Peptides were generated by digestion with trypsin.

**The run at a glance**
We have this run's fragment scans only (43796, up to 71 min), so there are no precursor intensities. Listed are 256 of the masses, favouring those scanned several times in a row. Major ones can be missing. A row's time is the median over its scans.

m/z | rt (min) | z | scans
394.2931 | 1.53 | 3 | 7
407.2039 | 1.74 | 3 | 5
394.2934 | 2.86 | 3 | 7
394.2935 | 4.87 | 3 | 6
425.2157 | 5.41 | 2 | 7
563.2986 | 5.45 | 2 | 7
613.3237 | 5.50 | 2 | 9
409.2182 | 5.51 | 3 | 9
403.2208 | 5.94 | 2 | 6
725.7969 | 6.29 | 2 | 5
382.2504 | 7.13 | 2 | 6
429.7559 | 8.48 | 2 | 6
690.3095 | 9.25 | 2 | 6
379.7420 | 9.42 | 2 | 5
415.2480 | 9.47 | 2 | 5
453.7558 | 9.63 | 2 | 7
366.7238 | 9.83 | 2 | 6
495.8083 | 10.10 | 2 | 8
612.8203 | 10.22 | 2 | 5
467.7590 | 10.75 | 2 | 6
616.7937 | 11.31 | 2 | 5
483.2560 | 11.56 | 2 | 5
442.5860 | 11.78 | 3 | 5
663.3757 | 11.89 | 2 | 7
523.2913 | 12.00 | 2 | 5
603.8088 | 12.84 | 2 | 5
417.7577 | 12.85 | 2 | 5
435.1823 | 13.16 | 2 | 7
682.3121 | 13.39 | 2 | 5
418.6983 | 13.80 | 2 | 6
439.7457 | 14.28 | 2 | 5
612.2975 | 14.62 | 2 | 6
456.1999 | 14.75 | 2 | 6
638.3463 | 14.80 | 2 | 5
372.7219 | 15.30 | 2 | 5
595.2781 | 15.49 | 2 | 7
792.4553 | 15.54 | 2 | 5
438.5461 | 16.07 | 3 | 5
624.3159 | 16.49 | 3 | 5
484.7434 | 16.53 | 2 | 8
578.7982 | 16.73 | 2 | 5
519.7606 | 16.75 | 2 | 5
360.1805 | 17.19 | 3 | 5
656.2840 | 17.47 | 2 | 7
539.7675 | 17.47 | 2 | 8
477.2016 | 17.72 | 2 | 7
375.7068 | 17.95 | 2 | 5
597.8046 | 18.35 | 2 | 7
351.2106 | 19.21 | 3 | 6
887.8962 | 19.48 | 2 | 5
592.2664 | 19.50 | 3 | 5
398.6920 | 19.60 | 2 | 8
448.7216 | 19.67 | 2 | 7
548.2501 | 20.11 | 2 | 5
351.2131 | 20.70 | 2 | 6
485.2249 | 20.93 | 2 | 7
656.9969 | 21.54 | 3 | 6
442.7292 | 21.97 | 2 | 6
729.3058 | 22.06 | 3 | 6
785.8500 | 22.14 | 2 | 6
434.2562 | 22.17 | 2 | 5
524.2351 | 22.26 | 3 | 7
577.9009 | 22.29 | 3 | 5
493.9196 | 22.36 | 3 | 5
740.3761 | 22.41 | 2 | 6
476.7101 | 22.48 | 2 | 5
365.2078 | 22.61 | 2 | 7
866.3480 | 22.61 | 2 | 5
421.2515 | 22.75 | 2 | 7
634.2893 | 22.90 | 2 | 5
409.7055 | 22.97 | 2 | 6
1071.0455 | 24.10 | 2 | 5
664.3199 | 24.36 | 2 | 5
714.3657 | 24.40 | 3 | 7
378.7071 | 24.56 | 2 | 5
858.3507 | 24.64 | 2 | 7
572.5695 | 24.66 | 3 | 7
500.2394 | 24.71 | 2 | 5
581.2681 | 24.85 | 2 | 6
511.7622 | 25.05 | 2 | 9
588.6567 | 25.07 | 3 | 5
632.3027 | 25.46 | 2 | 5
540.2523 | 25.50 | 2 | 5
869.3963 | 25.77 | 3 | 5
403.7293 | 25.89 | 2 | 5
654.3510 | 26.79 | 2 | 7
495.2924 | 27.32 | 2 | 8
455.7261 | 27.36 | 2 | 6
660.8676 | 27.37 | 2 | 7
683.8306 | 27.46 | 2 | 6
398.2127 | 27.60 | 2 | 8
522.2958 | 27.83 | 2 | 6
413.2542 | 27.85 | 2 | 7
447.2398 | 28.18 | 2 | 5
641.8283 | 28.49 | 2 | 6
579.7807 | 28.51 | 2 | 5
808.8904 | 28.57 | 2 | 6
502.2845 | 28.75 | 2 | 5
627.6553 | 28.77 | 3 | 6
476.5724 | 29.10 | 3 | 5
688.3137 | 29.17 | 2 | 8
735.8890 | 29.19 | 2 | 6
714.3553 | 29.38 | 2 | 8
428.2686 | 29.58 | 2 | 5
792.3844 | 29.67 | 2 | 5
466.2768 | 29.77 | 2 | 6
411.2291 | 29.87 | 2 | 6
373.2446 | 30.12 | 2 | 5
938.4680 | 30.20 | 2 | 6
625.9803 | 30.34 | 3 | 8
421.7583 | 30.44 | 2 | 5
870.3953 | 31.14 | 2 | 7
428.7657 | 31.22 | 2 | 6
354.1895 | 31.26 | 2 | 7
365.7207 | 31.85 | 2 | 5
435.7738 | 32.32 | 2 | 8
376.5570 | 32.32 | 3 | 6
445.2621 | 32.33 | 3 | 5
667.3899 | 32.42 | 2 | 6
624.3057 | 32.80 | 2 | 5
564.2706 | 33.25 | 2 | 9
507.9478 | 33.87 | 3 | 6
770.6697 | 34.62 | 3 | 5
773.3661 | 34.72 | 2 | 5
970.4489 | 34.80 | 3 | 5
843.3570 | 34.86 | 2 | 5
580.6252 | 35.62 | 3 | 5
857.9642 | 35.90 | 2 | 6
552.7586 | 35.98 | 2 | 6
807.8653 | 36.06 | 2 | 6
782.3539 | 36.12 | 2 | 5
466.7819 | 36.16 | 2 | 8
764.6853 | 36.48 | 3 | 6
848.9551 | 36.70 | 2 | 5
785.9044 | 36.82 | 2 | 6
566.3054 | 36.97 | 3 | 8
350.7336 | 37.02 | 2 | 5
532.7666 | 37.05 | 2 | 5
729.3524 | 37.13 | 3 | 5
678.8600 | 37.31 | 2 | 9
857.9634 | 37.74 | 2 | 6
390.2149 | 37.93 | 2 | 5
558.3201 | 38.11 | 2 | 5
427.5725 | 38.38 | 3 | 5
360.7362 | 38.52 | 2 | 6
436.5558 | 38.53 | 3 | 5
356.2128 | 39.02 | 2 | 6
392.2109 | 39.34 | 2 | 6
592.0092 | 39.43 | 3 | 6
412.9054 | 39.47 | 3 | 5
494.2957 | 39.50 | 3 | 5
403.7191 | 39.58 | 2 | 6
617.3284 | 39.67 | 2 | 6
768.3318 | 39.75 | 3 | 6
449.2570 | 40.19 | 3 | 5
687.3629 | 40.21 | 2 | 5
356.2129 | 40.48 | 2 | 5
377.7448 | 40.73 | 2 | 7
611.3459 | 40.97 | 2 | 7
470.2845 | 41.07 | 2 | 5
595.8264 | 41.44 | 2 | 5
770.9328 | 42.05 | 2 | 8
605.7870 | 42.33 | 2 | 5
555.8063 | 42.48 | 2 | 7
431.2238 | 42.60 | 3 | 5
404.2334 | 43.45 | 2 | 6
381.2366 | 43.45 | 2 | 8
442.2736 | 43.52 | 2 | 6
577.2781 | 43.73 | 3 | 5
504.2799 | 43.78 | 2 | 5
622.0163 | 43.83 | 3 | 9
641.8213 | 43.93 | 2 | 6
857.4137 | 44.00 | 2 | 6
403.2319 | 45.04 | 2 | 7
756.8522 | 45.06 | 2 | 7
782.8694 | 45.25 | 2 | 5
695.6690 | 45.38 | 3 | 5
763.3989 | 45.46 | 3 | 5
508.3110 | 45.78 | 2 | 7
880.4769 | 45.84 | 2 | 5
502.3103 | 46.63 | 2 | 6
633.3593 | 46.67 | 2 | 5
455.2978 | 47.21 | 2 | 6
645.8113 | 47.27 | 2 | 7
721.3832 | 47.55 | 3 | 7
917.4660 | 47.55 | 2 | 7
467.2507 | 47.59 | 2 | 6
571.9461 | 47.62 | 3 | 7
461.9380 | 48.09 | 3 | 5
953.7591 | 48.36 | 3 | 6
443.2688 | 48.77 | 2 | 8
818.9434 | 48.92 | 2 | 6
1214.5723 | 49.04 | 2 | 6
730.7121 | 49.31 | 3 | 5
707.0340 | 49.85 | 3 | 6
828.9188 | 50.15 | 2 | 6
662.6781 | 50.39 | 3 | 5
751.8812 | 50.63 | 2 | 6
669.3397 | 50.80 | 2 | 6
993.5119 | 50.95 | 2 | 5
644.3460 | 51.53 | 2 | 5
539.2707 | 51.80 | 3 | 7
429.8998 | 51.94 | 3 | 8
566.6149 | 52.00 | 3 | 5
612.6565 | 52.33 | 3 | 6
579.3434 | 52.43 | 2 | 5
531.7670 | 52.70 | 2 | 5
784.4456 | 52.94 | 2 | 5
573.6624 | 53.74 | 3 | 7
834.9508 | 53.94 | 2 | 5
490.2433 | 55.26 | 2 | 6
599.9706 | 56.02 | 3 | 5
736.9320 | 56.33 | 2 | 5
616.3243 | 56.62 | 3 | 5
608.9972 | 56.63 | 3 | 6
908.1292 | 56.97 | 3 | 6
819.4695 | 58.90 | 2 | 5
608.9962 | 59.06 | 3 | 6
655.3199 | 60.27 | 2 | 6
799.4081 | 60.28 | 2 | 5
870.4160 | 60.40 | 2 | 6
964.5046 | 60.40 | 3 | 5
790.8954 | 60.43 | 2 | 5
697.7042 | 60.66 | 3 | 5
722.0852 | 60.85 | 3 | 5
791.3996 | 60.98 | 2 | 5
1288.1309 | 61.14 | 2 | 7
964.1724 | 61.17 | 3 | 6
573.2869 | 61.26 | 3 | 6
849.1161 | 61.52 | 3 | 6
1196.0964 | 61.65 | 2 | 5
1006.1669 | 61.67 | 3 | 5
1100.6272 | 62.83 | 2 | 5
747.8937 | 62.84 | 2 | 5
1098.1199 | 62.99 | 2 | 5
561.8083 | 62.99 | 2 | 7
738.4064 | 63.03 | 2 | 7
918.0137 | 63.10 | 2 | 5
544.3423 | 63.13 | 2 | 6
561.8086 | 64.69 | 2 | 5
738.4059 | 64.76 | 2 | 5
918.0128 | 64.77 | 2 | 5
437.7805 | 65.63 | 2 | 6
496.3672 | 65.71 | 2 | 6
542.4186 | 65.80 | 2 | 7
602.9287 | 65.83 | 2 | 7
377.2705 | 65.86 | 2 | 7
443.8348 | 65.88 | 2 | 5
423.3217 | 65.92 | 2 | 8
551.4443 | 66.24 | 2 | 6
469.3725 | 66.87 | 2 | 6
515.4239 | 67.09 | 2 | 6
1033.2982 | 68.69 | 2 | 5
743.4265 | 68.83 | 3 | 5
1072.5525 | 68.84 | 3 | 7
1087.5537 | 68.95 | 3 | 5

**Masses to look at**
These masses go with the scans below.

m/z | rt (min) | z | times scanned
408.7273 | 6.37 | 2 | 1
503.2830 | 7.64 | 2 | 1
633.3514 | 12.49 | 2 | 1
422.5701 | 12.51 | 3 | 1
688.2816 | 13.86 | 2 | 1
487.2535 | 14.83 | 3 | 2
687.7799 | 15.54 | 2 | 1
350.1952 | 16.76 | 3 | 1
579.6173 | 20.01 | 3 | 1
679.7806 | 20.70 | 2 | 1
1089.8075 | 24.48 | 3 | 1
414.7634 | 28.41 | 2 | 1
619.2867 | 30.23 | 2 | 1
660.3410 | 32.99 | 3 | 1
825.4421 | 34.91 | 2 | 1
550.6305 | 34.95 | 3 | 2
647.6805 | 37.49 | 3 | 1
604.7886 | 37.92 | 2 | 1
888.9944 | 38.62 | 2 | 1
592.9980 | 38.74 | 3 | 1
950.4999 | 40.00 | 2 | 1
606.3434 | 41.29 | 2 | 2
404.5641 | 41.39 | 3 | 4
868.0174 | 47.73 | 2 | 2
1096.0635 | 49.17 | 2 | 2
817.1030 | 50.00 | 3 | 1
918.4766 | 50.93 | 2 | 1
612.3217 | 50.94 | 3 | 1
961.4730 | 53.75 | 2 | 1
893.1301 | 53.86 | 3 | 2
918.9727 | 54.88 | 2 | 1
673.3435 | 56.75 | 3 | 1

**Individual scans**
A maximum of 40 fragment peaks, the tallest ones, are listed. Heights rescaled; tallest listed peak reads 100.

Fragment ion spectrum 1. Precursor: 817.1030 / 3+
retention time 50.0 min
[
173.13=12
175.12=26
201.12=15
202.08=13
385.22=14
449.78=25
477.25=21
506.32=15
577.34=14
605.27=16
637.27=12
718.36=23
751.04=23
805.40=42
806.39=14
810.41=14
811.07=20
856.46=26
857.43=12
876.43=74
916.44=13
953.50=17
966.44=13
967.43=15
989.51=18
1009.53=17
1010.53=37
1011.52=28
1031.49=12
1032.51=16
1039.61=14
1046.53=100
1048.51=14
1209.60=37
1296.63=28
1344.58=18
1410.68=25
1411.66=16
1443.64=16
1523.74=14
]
Assignment: RIDKINSVLNSYGIASIEEAEK, almost certain, 99%
Explained peaks:
173.13  int(SI-CO)
201.12  int(SI)
202.08  int(NS)
385.22  b_3
577.34  b_10^2
605.27  y_5
718.36  y_6
805.40  y_7
876.43  y_8
989.51  y_9
1039.61  b_9
1046.53  y_10
1209.60  y_11
1296.63  y_12
1410.68  y_13
1523.74  y_14

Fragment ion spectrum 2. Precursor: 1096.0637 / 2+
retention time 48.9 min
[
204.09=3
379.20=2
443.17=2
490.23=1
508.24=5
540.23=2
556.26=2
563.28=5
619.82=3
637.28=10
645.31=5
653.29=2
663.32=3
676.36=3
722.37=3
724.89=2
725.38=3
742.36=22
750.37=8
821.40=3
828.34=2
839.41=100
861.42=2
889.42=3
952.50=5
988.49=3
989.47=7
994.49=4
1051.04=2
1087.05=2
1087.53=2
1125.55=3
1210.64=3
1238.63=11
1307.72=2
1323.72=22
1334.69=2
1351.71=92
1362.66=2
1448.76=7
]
Assignment: none found

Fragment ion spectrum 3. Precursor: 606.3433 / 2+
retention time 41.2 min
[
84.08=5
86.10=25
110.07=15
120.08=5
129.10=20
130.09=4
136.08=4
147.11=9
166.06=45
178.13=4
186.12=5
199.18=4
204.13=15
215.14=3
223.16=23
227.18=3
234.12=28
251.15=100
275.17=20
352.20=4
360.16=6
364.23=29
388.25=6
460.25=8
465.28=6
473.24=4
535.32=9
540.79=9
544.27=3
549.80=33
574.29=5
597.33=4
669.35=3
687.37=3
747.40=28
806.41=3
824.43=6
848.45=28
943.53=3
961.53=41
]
Assignment: IHLTPDFIAGK, almost certain, 99%
Explained peaks:
84.08  imm K-NH3
86.10  imm L/I
110.07  imm H
120.08  imm F
129.10  y_1-H2O
130.09  y_1-NH3
147.11  y_1
186.12  y_2-H2O
204.13  y_2
215.14  int(LT)
223.16  a_2
251.15  b_2
275.17  y_3
352.20  int(HLT)
360.16  int(PDF)
364.23  b_3
388.25  y_4
460.25  b_8-H2O^2
465.28  b_4
473.24  int(PDFI)
535.32  y_5
540.79  y_10-H2O^2
544.27  int(PDFIA)
549.80  y_10^2
597.33  prec-H2O^2
747.40  y_7
806.41  b_7-H2O
824.43  b_7
848.45  y_8
943.53  y_9-H2O
961.53  y_9

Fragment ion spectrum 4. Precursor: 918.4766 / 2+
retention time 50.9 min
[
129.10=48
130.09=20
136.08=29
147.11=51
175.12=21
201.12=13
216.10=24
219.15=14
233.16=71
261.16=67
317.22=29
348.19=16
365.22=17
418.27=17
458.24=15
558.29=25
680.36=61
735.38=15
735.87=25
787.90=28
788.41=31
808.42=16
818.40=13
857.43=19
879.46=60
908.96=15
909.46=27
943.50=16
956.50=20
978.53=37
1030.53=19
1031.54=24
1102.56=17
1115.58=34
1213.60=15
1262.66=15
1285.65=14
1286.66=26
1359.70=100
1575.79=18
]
Assignment: FLSQPFHVAENFTGIK selected as M+1, almost certain, 99%
Explained peaks:
129.10  y_1-H2O
130.09  y_1-NH3
147.11  y_1
201.12  int(LS)
216.10  int(SQ)
233.16  a_2
261.16  b_2
317.22  y_3
348.19  b_3
418.27  y_4
458.24  b_4-H2O
558.29  y_10^2
680.36  y_12^2
735.38  y_13-H2O^2
735.87  y_13-NH3^2
787.90  y_14^2
788.41  y_14^2 13C
808.42  y_7
857.43  b_7
879.46  y_8
909.46  prec-NH3^2
956.50  b_8
978.53  y_9
1115.58  y_10
1262.66  y_11
1359.70  y_12

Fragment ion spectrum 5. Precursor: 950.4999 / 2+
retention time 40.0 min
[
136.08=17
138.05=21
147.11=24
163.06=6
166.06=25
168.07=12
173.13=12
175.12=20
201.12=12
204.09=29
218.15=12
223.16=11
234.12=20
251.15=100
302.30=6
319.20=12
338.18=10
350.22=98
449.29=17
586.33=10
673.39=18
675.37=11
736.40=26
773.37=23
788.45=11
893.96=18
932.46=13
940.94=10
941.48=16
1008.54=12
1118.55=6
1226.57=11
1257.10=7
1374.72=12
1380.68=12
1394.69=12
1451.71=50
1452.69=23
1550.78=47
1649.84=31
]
Assignment: IHVVGGGSNAGYLNELTAK, almost certain, 99%
Explained peaks:
136.08  imm Y
147.11  y_1
201.12  y_2-NH3
218.15  y_2
223.16  a_2
251.15  b_2
319.20  y_3
350.22  b_3
449.29  b_4
675.37  y_6
788.45  y_7
893.96  y_18^2
932.46  b_11-NH3
1008.54  y_9
1394.69  y_14
1451.71  y_15
1550.78  y_16
1649.84  y_17

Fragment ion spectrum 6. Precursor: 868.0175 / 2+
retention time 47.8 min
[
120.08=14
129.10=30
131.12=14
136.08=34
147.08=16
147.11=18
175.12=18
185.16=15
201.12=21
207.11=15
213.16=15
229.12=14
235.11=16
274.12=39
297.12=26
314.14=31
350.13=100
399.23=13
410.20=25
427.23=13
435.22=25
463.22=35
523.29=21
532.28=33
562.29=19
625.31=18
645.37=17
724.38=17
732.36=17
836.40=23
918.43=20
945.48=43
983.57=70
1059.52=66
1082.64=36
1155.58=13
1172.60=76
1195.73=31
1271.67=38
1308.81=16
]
Assignment: no reliable match
Part of the spectrum fits: AYDIVLNGNEIGGGSVR, charge 2, m/z 867.45; its peaks: y_1 175.12, b_2 235.11, b_3 350.13, b_4 463.22, y_6 532.28, b_5 562.29, y_7 645.37, y_10 945.48, y_11 1059.52, y_12 1172.60, y_13 1271.67

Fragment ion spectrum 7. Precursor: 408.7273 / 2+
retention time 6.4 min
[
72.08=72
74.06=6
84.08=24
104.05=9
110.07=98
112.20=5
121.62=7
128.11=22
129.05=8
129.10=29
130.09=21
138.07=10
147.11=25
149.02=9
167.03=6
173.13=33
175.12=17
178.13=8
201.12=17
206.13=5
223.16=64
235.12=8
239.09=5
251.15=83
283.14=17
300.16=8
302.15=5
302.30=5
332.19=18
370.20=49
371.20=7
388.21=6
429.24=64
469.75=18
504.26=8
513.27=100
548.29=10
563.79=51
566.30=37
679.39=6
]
Assignment: HLHPGGAK, almost certain, 99%
Explained peaks:
84.08  imm K-NH3
110.07  imm H
129.10  y_1-H2O
130.09  y_1-NH3
147.11  y_1
201.12  y_2-NH3
223.16  a_2
235.12  int(HP)
251.15  b_2
283.14  int(PGGA)
300.16  b_6^2
332.19  y_4
370.20  b_3-H2O
388.21  b_3
429.24  y_5
566.30  y_6
679.39  y_7

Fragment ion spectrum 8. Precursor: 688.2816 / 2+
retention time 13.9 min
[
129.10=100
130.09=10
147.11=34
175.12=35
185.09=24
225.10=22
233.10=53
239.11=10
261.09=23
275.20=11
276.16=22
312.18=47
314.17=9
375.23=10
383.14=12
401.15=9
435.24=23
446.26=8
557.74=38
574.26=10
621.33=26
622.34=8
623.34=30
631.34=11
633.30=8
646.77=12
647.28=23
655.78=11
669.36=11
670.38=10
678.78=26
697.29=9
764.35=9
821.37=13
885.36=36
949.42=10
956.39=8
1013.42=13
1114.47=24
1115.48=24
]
Assignment: EMTGAGMM(ox)DC(cam)KK selected as M+1, highly likely, 85%; alternatively EMTGAGM(ox)MDC(cam)KK selected as M+1, less likely, 10%
The fragments leave the site open.
Explained peaks under the best match:
129.10  y_1-H2O
130.09  y_1-NH3
147.11  y_1
233.10  a_2
261.09  b_2
275.20  y_2
401.15  b_4-H2O
435.24  y_3
557.74  y_10^2
633.30  y_5-CH4SO
655.78  prec-CH4SO^2
678.78  prec-H2O^2
697.29  y_5
821.37  y_7-CH4SO
885.36  y_7
949.42  y_9-CH4SO
956.39  y_8
1013.42  y_9
1114.47  y_10
1115.48  y_10 13C

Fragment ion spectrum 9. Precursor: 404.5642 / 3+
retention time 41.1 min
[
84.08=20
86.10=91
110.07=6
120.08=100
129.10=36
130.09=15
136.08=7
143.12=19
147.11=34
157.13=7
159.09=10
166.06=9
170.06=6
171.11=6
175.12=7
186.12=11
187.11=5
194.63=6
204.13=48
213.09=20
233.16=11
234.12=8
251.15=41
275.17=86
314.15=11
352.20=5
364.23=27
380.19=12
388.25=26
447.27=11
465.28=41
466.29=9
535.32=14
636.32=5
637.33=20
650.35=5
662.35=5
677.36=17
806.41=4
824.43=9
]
Same neutral mass as scan 3, at another charge and at about the same time. Recurring here: scan 3's b_3, b_4, b_7, y_1, y_2, y_3, y_4 and y_5.
Assignment: IHLTPDFIAGK, almost certain, 99%
Explained peaks:
84.08  imm K-NH3
86.10  imm L/I
110.07  imm H
120.08  imm F
129.10  y_1-H2O
130.09  y_1-NH3
147.11  y_1
186.12  y_2-H2O
187.11  y_2-NH3
194.63  y_4^2
204.13  y_2
213.09  int(PD)
251.15  b_2
275.17  y_3
352.20  int(HLT)
364.23  b_3
388.25  y_4
447.27  b_4-H2O
465.28  b_4
535.32  y_5
650.35  y_6
677.36  b_6
806.41  b_7-H2O
824.43  b_7

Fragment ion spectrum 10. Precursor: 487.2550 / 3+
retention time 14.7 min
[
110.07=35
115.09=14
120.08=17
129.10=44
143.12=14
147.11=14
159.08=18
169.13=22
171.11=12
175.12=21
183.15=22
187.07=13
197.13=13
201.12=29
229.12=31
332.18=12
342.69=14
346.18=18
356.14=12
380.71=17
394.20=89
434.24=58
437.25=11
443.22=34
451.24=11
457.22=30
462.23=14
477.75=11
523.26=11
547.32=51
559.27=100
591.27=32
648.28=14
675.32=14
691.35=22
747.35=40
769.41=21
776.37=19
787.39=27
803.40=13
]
Assignment: GAKHEPAPIPEEGK, highly likely, 90%
Explained peaks:
110.07  imm H
120.08  b_3-H2O^2
129.10  y_1-H2O
147.11  y_1
346.18  b_7^2
356.14  int(PEE)
451.24  b_9^2
462.23  y_4
523.26  b_5
559.27  y_5
691.35  b_7
769.41  y_7

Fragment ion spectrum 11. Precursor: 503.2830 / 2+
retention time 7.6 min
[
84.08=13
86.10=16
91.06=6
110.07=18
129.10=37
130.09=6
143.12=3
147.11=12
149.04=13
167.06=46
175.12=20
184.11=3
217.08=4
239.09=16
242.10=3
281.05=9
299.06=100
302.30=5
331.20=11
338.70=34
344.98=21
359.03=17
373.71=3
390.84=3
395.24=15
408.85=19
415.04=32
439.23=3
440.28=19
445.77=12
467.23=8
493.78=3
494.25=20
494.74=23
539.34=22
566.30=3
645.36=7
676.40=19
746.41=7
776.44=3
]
Assignment: DTIHVHKR, almost certain, 99%
Explained peaks:
84.08  imm K-NH3
86.10  imm L/I
110.07  imm H
175.12  y_1
217.08  b_2
338.70  y_5^2
395.24  y_6^2
439.23  a_4
440.28  y_3
445.77  y_7^2
467.23  b_4
539.34  y_4
566.30  b_5
676.40  y_5

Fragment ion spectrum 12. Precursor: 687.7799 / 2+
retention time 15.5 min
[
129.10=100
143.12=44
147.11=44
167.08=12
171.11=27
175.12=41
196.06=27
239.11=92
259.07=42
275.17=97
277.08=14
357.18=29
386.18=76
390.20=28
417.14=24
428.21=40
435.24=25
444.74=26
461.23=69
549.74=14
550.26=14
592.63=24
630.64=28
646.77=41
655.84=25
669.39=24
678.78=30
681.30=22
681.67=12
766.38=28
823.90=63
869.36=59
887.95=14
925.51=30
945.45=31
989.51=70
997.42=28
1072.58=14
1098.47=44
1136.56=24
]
Assignment: EM(ox)TGAGMMDC(cam)KK, almost certain, 99%
Explained peaks:
129.10  y_1-H2O
147.11  y_1
259.07  b_2-H2O
277.08  b_2
417.14  b_4-H2O
435.24  y_3
549.74  y_10^2
550.26  y_4
681.30  y_5
869.36  y_7
997.42  y_9
1098.47  y_10

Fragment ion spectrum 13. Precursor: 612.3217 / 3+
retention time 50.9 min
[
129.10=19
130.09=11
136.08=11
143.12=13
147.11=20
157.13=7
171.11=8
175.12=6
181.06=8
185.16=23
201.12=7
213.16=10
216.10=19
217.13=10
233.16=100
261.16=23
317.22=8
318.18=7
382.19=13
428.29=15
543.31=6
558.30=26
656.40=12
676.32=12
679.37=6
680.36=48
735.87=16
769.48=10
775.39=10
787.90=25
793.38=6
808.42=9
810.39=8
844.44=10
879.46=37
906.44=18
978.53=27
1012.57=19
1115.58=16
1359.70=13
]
Assignment: FLSQPFHVAENFTGIK, almost certain, 99%
Explained peaks:
129.10  y_1-H2O
130.09  y_1-NH3
143.12  int(VA-CO)
147.11  y_1
171.11  int(VA)
201.12  y_4-NH3^2
216.10  int(SQ)
233.16  a_2
261.16  b_2
317.22  y_3
382.19  int(PFH)
558.30  y_10^2
679.37  y_6
680.36  y_12^2
735.87  y_13-NH3^2
787.90  y_14^2
808.42  y_7
844.44  y_15^2
879.46  y_8
978.53  y_9
1115.58  y_10
1359.70  y_12
Further peaks fit a co-eluting peptide: LVNELLDPIAK, charge 2, m/z 612.86; its peaks: b_2 213.16, y_4 428.29, y_5 543.31, y_6 656.40, y_7 769.48, y_9 1012.57

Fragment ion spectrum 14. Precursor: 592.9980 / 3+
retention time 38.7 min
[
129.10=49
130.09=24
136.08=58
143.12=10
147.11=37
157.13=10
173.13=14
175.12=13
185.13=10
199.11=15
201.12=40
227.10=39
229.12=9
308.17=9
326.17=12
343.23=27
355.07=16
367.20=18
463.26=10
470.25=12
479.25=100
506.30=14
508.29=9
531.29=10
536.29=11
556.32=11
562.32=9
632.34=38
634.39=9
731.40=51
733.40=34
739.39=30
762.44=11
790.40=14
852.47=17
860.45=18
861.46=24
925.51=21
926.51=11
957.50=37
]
Assignment: LGHNLFGIYQKYPVK, almost certain, 99%
Explained peaks:
129.10  y_1-H2O
130.09  y_1-NH3
136.08  imm Y
143.12  a_2
147.11  y_1
308.17  b_3
343.23  y_3
463.26  y_7^2
506.30  y_4
536.29  y_13^3
634.39  y_5
739.39  b_7
762.44  y_6
852.47  b_8
925.51  y_7

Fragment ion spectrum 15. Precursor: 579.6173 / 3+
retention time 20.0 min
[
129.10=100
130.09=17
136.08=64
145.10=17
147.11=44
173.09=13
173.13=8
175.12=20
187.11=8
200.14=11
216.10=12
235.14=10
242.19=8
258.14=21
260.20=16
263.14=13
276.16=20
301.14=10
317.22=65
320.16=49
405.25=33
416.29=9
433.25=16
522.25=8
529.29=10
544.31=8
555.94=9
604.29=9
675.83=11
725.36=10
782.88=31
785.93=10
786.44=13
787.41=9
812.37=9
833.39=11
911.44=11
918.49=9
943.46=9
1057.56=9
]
Assignment: ATDVMKETEKVNDEK, almost certain, 99%
Explained peaks:
129.10  y_1-H2O
130.09  y_1-NH3
145.10  a_2
147.11  y_1
173.09  b_2
258.14  y_2-H2O
276.16  y_2
522.25  y_13^3
555.94  y_14^3
604.29  y_5
675.83  y_11^2
725.36  y_12^2
782.88  y_13^2
833.39  y_14^2

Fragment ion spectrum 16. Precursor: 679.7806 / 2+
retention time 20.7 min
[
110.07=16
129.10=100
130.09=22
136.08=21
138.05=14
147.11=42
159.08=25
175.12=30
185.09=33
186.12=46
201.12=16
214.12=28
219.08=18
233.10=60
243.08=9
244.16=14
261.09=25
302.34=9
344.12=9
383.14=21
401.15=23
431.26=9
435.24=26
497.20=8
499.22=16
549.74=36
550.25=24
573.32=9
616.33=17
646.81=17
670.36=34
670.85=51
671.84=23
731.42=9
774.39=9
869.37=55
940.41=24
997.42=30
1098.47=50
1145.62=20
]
Compared with scan 12, this peptide measures about 16.00 Da lighter. Shared peaks include scan 12's y_1, y_3, y_7, y_9, y_10 and y_10^2. Shifted by that mass: scan 12's b_2 to 261.09.
Assignment: EMTGAGMMDC(cam)KK, almost certain, 99%
Explained peaks:
129.10  y_1-H2O
130.09  y_1-NH3
147.11  y_1
159.08  int(TG)
233.10  a_2
243.08  b_2-H2O
261.09  b_2
344.12  b_3-H2O
401.15  b_4-H2O
435.24  y_3
499.22  y_9^2
549.74  y_10^2
869.37  y_7
940.41  y_8
997.42  y_9
1098.47  y_10

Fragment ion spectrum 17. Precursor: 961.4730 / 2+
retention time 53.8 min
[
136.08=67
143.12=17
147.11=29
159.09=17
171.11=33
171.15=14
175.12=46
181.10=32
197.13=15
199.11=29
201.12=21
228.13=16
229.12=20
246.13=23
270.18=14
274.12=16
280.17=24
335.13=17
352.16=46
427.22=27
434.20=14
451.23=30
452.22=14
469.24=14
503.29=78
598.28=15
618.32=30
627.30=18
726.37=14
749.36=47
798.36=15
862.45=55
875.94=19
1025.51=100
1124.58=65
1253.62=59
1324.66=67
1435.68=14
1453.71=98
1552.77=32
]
Assignment: GNPTVEAEVYLMDGTVAR, almost certain, 99%
Explained peaks:
136.08  imm Y
143.12  int(VA-CO)
171.11  int(VA)
175.12  y_1
181.10  int(PT-H2O)
199.11  int(PT)
201.12  int(TV)
229.12  int(VE)
352.16  b_4-H2O
427.22  int(PTVE)
451.23  b_5-H2O
452.22  b_5-NH3
469.24  b_5
503.29  y_5
618.32  y_6
627.30  int(PTVEAE)
749.36  y_7
798.36  b_8
862.45  y_8
875.94  y_16^2
1025.51  y_9
1124.58  y_10
1253.62  y_11
1324.66  y_12
1435.68  y_13-H2O
1453.71  y_13
1552.77  y_14

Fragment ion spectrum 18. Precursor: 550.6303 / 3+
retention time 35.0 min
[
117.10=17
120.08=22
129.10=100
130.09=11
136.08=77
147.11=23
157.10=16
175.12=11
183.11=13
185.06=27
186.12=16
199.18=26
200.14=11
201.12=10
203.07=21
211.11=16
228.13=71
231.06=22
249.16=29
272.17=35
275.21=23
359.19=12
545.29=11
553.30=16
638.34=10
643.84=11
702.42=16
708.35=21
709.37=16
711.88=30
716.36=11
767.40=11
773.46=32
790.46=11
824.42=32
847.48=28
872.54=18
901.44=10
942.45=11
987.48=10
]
Assignment: VQFNNSIGPYKGGLR, highly likely, 90%
Explained peaks:
120.08  imm F
136.08  imm Y
175.12  y_1
200.14  a_2
211.11  b_2-NH3
228.13  b_2
638.34  y_12^2
711.88  y_13^2
767.40  y_14-NH3^2
790.46  y_7
847.48  y_8

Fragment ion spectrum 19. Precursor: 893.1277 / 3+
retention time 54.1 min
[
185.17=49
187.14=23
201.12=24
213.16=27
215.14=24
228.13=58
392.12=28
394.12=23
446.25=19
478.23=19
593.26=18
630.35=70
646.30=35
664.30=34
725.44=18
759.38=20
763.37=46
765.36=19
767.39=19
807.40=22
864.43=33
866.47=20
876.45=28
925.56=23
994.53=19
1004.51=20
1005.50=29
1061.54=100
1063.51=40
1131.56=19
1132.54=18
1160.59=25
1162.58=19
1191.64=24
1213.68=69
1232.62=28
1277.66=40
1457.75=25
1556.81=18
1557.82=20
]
Assignment: KQIANVASISASDETVGQLVADAMEK selected as M+2, highly likely, 90%
Explained peaks:
478.23  y_4
593.26  y_5
646.30  y_6-H2O
664.30  y_6
725.44  b_7
763.37  y_7
876.45  y_8
925.56  b_9
1004.51  y_9
1061.54  y_10
1160.59  y_11

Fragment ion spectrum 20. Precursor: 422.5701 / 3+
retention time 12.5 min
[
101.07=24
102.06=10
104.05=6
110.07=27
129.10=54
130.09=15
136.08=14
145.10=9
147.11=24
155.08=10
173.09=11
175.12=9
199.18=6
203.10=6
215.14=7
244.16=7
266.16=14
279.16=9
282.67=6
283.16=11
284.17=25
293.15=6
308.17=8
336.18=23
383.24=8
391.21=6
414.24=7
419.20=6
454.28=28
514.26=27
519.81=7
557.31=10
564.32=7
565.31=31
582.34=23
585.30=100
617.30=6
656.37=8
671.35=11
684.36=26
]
Assignment: VREEAVQAVHK, almost certain, 99%
Explained peaks:
101.07  imm Q
102.06  imm E
110.07  imm H
129.10  y_1-H2O
130.09  y_1-NH3
147.11  y_1
266.16  y_2-H2O
283.16  y_5-NH3^2
284.17  y_2
293.15  b_5^2
308.17  int(AVH)
383.24  y_3
454.28  y_4
514.26  b_4
557.31  a_5
565.31  y_5-NH3
582.34  y_5
585.30  b_5
656.37  a_6
684.36  b_6

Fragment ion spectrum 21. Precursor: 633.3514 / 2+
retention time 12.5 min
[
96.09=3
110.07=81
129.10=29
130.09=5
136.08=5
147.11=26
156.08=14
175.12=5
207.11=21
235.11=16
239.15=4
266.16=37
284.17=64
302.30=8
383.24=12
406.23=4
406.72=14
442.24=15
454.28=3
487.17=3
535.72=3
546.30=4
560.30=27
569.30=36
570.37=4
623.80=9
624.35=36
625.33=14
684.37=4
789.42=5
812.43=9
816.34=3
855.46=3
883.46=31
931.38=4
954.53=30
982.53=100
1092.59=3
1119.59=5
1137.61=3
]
Same neutral mass as scan 20, at another charge and at about the same time. The peaks in common include scan 20's b_6, y_1, y_2, y_3 and y_4.
Assignment: VREEAVQAVHK, almost certain, 98%
Explained peaks:
110.07  imm H
129.10  y_1-H2O
130.09  y_1-NH3
147.11  y_1
239.15  b_2-NH3
266.16  y_2-H2O
284.17  y_2
383.24  y_3
406.72  b_7^2
442.24  b_8^2
454.28  y_4
560.30  b_10^2
624.35  prec-H2O^2
684.37  b_6
812.43  b_7
883.46  b_8
982.53  b_9
1119.59  b_10

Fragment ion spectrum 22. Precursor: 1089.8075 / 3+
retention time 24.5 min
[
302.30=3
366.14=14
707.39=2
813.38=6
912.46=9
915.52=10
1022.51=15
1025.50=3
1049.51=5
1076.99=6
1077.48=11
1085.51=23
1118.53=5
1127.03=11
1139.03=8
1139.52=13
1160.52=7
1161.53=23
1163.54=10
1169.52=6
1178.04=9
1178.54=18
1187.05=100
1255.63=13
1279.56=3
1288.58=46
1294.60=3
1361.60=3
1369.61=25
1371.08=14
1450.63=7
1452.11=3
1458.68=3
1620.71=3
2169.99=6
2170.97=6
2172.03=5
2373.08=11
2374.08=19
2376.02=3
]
Assignment: unknown

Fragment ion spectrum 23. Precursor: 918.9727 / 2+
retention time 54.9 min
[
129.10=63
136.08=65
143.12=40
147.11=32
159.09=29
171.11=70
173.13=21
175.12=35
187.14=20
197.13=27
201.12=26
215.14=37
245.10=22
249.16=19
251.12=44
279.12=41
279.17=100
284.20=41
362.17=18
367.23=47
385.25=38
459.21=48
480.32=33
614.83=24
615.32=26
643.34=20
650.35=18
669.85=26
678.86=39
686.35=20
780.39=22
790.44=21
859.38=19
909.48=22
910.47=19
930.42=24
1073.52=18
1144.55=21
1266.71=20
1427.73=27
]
Assignment: AVLTIDEKGTEAAGAMFL, highly likely, 90%
Explained peaks:
143.12  a_2
171.11  b_2
187.14  int(LT-CO)
197.13  int(LT-H2O)
215.14  int(LT)
251.12  int(MF-CO)
279.12  int(MF)
279.17  y_2
284.20  b_3
367.23  b_4-H2O
385.25  b_4
459.21  int(TIDE)
480.32  b_5-H2O
614.83  b_12^2
615.32  b_12^2 13C
650.35  b_13^2
669.85  b_14-H2O^2
678.86  b_14^2
910.47  prec-NH3^2
1427.73  b_15

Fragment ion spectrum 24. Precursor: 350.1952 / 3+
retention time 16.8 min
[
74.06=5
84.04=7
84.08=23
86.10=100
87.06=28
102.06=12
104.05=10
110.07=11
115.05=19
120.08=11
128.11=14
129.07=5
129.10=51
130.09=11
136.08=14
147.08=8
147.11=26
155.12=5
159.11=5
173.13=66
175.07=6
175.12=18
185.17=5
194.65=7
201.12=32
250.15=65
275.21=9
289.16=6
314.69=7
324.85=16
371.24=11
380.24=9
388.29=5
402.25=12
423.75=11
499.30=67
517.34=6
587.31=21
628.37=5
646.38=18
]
Assignment: MSLAEEIKK, highly likely, 85%
Explained peaks:
74.06  y_1^2
84.04  imm E-H2O
84.08  imm K-NH3
86.10  imm L/I
102.06  imm E
104.05  imm M
129.10  y_1-H2O
130.09  y_1-NH3
147.11  y_1
194.65  y_3^2
275.21  y_2
314.69  y_5-H2O^2
388.29  y_3
517.34  y_4
628.37  y_5-H2O
646.38  y_5

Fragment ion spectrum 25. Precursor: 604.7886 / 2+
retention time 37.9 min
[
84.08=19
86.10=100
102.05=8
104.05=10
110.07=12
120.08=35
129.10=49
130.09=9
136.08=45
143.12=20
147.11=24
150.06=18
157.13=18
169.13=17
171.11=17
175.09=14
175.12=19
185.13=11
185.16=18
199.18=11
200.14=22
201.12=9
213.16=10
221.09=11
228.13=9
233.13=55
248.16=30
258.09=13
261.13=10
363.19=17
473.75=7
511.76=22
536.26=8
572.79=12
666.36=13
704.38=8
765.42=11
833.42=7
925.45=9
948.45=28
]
Assignment: M(ox)IDEDLIDTK, almost certain, 99%
Explained peaks:
84.08  imm K-NH3
86.10  imm L/I
102.05  imm E
104.05  imm M
129.10  y_1-H2O
130.09  y_1-NH3
147.11  y_1
233.13  a_2
248.16  y_2
261.13  b_2
363.19  y_3
572.79  prec-CH4SO^2
704.38  y_6
833.42  y_7
948.45  y_8

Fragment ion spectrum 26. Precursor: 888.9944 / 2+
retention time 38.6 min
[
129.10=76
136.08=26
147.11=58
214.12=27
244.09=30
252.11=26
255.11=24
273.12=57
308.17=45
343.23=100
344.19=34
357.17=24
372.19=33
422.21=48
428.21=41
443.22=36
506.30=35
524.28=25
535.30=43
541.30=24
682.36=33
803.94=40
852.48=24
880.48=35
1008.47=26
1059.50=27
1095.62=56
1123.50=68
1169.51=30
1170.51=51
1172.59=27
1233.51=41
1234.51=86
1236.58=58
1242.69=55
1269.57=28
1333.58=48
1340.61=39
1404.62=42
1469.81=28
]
Same neutral mass as scan 14, at another charge and at about the same time. Recurring here: scan 14's b_3, b_8, y_1, y_3 and y_4.
Assignment: LGHNLFGIYQKYPVK, almost certain, 99%
Explained peaks:
129.10  y_1-H2O
136.08  imm Y
147.11  y_1
308.17  b_3
343.23  y_3
422.21  b_4
506.30  y_4
535.30  b_5
682.36  b_6
803.94  y_13^2
852.48  b_8
880.48  prec-NH3^2
1095.62  y_9
1242.69  y_10
1469.81  y_12
Further peaks fit a co-eluting peptide: LANELLDAM(ox)NNTGASVK, charge 2, m/z 888.94; its peaks: b_4 428.21, b_5 541.30, y_10 1008.47, y_11 1123.50, y_12 1236.58

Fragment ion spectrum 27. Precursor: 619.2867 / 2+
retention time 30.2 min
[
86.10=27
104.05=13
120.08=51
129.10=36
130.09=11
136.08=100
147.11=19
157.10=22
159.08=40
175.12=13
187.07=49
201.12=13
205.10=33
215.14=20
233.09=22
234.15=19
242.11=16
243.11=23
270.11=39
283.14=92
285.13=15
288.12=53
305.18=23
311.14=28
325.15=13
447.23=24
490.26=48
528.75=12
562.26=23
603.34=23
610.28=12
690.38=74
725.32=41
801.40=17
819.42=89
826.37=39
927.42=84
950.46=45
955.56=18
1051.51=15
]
Assignment: DATMESLGQASK, highly likely, 90%
Explained peaks:
86.10  imm L/I
104.05  imm M
129.10  y_1-H2O
130.09  y_1-NH3
147.11  y_1
159.08  a_2
187.07  b_2
201.12  int(SL)
205.10  int(TM-CO)
233.09  int(TM)
234.15  y_2
270.11  b_3-H2O
288.12  b_3
305.18  y_3
490.26  y_5
603.34  y_6
690.38  y_7
801.40  y_8-H2O
819.42  y_8
950.46  y_9
1051.51  y_10
Further peaks fit a co-eluting peptide: YFTTYDTNGR, charge 2, m/z 619.28; its peaks: b_2 311.14, y_4 447.23, y_5 562.26, y_6 725.32, y_7 826.37, y_8 927.42

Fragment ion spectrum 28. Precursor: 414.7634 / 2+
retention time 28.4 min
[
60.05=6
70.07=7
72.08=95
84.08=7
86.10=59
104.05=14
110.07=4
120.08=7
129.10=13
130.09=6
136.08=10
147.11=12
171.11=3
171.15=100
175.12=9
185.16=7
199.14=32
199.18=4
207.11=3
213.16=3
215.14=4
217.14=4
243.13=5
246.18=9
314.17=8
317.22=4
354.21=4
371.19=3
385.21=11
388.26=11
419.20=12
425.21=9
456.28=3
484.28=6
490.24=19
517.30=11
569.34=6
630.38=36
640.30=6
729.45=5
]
Assignment: VVLEAAVK, almost certain, 99%
Explained peaks:
72.08  imm V
84.08  imm K-NH3
86.10  imm L/I
129.10  y_1-H2O
130.09  y_1-NH3
147.11  y_1
171.11  int(AV)
171.15  a_2
185.16  int(VL-CO)
199.14  b_2
213.16  int(VL)
215.14  int(LE-CO)
243.13  int(LE)
246.18  y_2
314.17  int(LEA)
317.22  y_3
371.19  int(EAAV)
385.21  int(LEAA)
388.26  y_4
517.30  y_5
630.38  y_6
729.45  y_7

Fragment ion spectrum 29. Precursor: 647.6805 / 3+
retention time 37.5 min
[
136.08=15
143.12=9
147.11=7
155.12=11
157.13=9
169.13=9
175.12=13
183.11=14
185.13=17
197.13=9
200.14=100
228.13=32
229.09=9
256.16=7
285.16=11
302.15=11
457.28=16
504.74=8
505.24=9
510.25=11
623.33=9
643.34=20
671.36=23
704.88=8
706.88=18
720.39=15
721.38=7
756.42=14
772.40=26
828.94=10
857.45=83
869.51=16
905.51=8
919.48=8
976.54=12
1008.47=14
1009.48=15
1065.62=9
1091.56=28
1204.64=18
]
Assignment: NIGIMAHIDAGKTTLTER, almost certain, 99%
Explained peaks:
175.12  y_1
200.14  a_2
228.13  b_2
285.16  b_3
302.15  int(GIM)
510.25  b_10-NH3^2
671.36  y_12^2
706.88  y_13^2
720.39  y_6
772.40  y_14^2
828.94  y_15^2
857.45  y_16^2
905.51  y_8
976.54  y_9
1091.56  y_10
1204.64  y_11

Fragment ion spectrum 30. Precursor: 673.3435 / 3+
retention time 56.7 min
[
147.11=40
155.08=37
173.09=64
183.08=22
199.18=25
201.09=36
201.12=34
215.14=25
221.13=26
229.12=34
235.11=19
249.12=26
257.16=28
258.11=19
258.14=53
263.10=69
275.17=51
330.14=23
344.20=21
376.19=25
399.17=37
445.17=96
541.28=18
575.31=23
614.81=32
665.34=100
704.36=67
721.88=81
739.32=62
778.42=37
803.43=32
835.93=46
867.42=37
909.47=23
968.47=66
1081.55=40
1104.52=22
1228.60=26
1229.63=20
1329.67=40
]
Assignment: EAFDLITFLTKGEYDQK, almost certain, 99%
Explained peaks:
147.11  y_1
173.09  a_2
183.08  b_2-H2O
201.09  b_2
201.12  int(DL-CO)
215.14  int(IT)
221.13  int(TF-CO)
229.12  int(DL)
235.11  int(FD-CO)
249.12  int(TF)
257.16  y_2-H2O
258.14  y_2-NH3
263.10  int(FD)
275.17  y_2
330.14  b_3-H2O
376.19  int(FDL)
445.17  b_4-H2O
541.28  y_9^2
614.81  y_10^2
665.34  y_11^2
721.88  y_12^2
739.32  y_6
778.42  y_13^2
835.93  y_14^2
867.42  y_7
909.47  y_15^2
968.47  y_8
1081.55  y_9
1329.67  y_11

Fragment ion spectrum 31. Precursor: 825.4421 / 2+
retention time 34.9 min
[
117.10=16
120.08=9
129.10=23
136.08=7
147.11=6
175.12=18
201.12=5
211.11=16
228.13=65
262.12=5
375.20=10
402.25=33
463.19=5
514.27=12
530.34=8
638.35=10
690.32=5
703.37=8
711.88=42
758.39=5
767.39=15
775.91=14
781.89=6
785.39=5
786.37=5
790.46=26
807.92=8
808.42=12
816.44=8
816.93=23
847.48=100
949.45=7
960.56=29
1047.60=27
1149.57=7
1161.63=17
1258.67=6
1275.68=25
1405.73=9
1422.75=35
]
Same neutral mass as scan 18, at another charge and at about the same time. The peaks in common include scan 18's b_2, y_1, y_7, y_8, y_12^2 and y_13^2.
Assignment: VQFNNSIGPYKGGLR, almost certain, 99%
Explained peaks:
120.08  imm F
136.08  imm Y
175.12  y_1
201.12  int(SI)
211.11  b_2-NH3
228.13  b_2
262.12  int(FN)
375.20  b_3
402.25  y_4
463.19  int(FNNS)
530.34  y_5
638.35  y_12^2
690.32  b_6
703.37  y_13-NH3^2
711.88  y_13^2
767.39  y_14-NH3^2
775.91  y_14^2
785.39  b_7-H2O
786.37  b_7-NH3
790.46  y_7
816.44  prec-H2O^2
816.93  prec-NH3^2
847.48  y_8
960.56  y_9
1047.60  y_10
1161.63  y_11
1275.68  y_12
1405.73  y_13-NH3
1422.75  y_13

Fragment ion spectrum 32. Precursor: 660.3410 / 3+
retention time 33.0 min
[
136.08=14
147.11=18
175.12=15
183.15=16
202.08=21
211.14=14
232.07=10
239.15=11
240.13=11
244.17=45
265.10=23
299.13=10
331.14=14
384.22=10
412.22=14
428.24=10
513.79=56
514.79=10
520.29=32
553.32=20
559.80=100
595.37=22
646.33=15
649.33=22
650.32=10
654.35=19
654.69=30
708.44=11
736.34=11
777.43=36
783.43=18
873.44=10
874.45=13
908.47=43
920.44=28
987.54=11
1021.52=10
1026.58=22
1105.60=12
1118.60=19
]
Assignment: RFNEVKVNAPSPEDTFK selected as M+1, more likely than not, 75%
Explained peaks:
147.11  y_1
428.24  b_7-H2O^2
646.33  b_5
736.34  y_6
920.44  y_8
987.54  b_8

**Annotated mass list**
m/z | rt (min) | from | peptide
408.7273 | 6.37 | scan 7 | HLHPGGAK
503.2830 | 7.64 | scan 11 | DTIHVHKR
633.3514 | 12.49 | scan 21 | VREEAVQAVHK
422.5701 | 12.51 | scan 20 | VREEAVQAVHK
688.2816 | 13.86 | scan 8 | EMTGAGMM(ox)DC(cam)KK selected as M+1 (site uncertain)
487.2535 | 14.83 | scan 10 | GAKHEPAPIPEEGK
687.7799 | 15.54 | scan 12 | EM(ox)TGAGMMDC(cam)KK
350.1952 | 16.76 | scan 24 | MSLAEEIKK
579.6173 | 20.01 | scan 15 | ATDVMKETEKVNDEK
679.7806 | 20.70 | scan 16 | EMTGAGMMDC(cam)KK
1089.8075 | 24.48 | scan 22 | unlabelled
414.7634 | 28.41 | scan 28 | VVLEAAVK
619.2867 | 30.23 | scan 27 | DATMESLGQASK
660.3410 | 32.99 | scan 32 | RFNEVKVNAPSPEDTFK selected as M+1 (uncertain)
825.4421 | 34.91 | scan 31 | VQFNNSIGPYKGGLR
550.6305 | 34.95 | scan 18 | VQFNNSIGPYKGGLR
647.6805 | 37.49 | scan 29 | NIGIMAHIDAGKTTLTER
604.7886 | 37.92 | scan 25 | M(ox)IDEDLIDTK
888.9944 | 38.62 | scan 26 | LGHNLFGIYQKYPVK
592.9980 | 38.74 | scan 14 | LGHNLFGIYQKYPVK
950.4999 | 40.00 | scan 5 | IHVVGGGSNAGYLNELTAK
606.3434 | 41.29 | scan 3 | IHLTPDFIAGK
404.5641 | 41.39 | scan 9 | IHLTPDFIAGK
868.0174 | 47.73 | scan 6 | unlabelled
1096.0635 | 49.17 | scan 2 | unlabelled
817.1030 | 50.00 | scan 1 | RIDKINSVLNSYGIASIEEAEK
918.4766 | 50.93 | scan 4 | FLSQPFHVAENFTGIK selected as M+1
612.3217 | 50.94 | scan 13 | FLSQPFHVAENFTGIK
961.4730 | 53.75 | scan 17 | GNPTVEAEVYLMDGTVAR
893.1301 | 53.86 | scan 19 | KQIANVASISASDETVGQLVADAMEK selected as M+2
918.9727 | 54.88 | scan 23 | AVLTIDEKGTEAAGAMFL
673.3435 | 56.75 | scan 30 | EAFDLITFLTKGEYDQK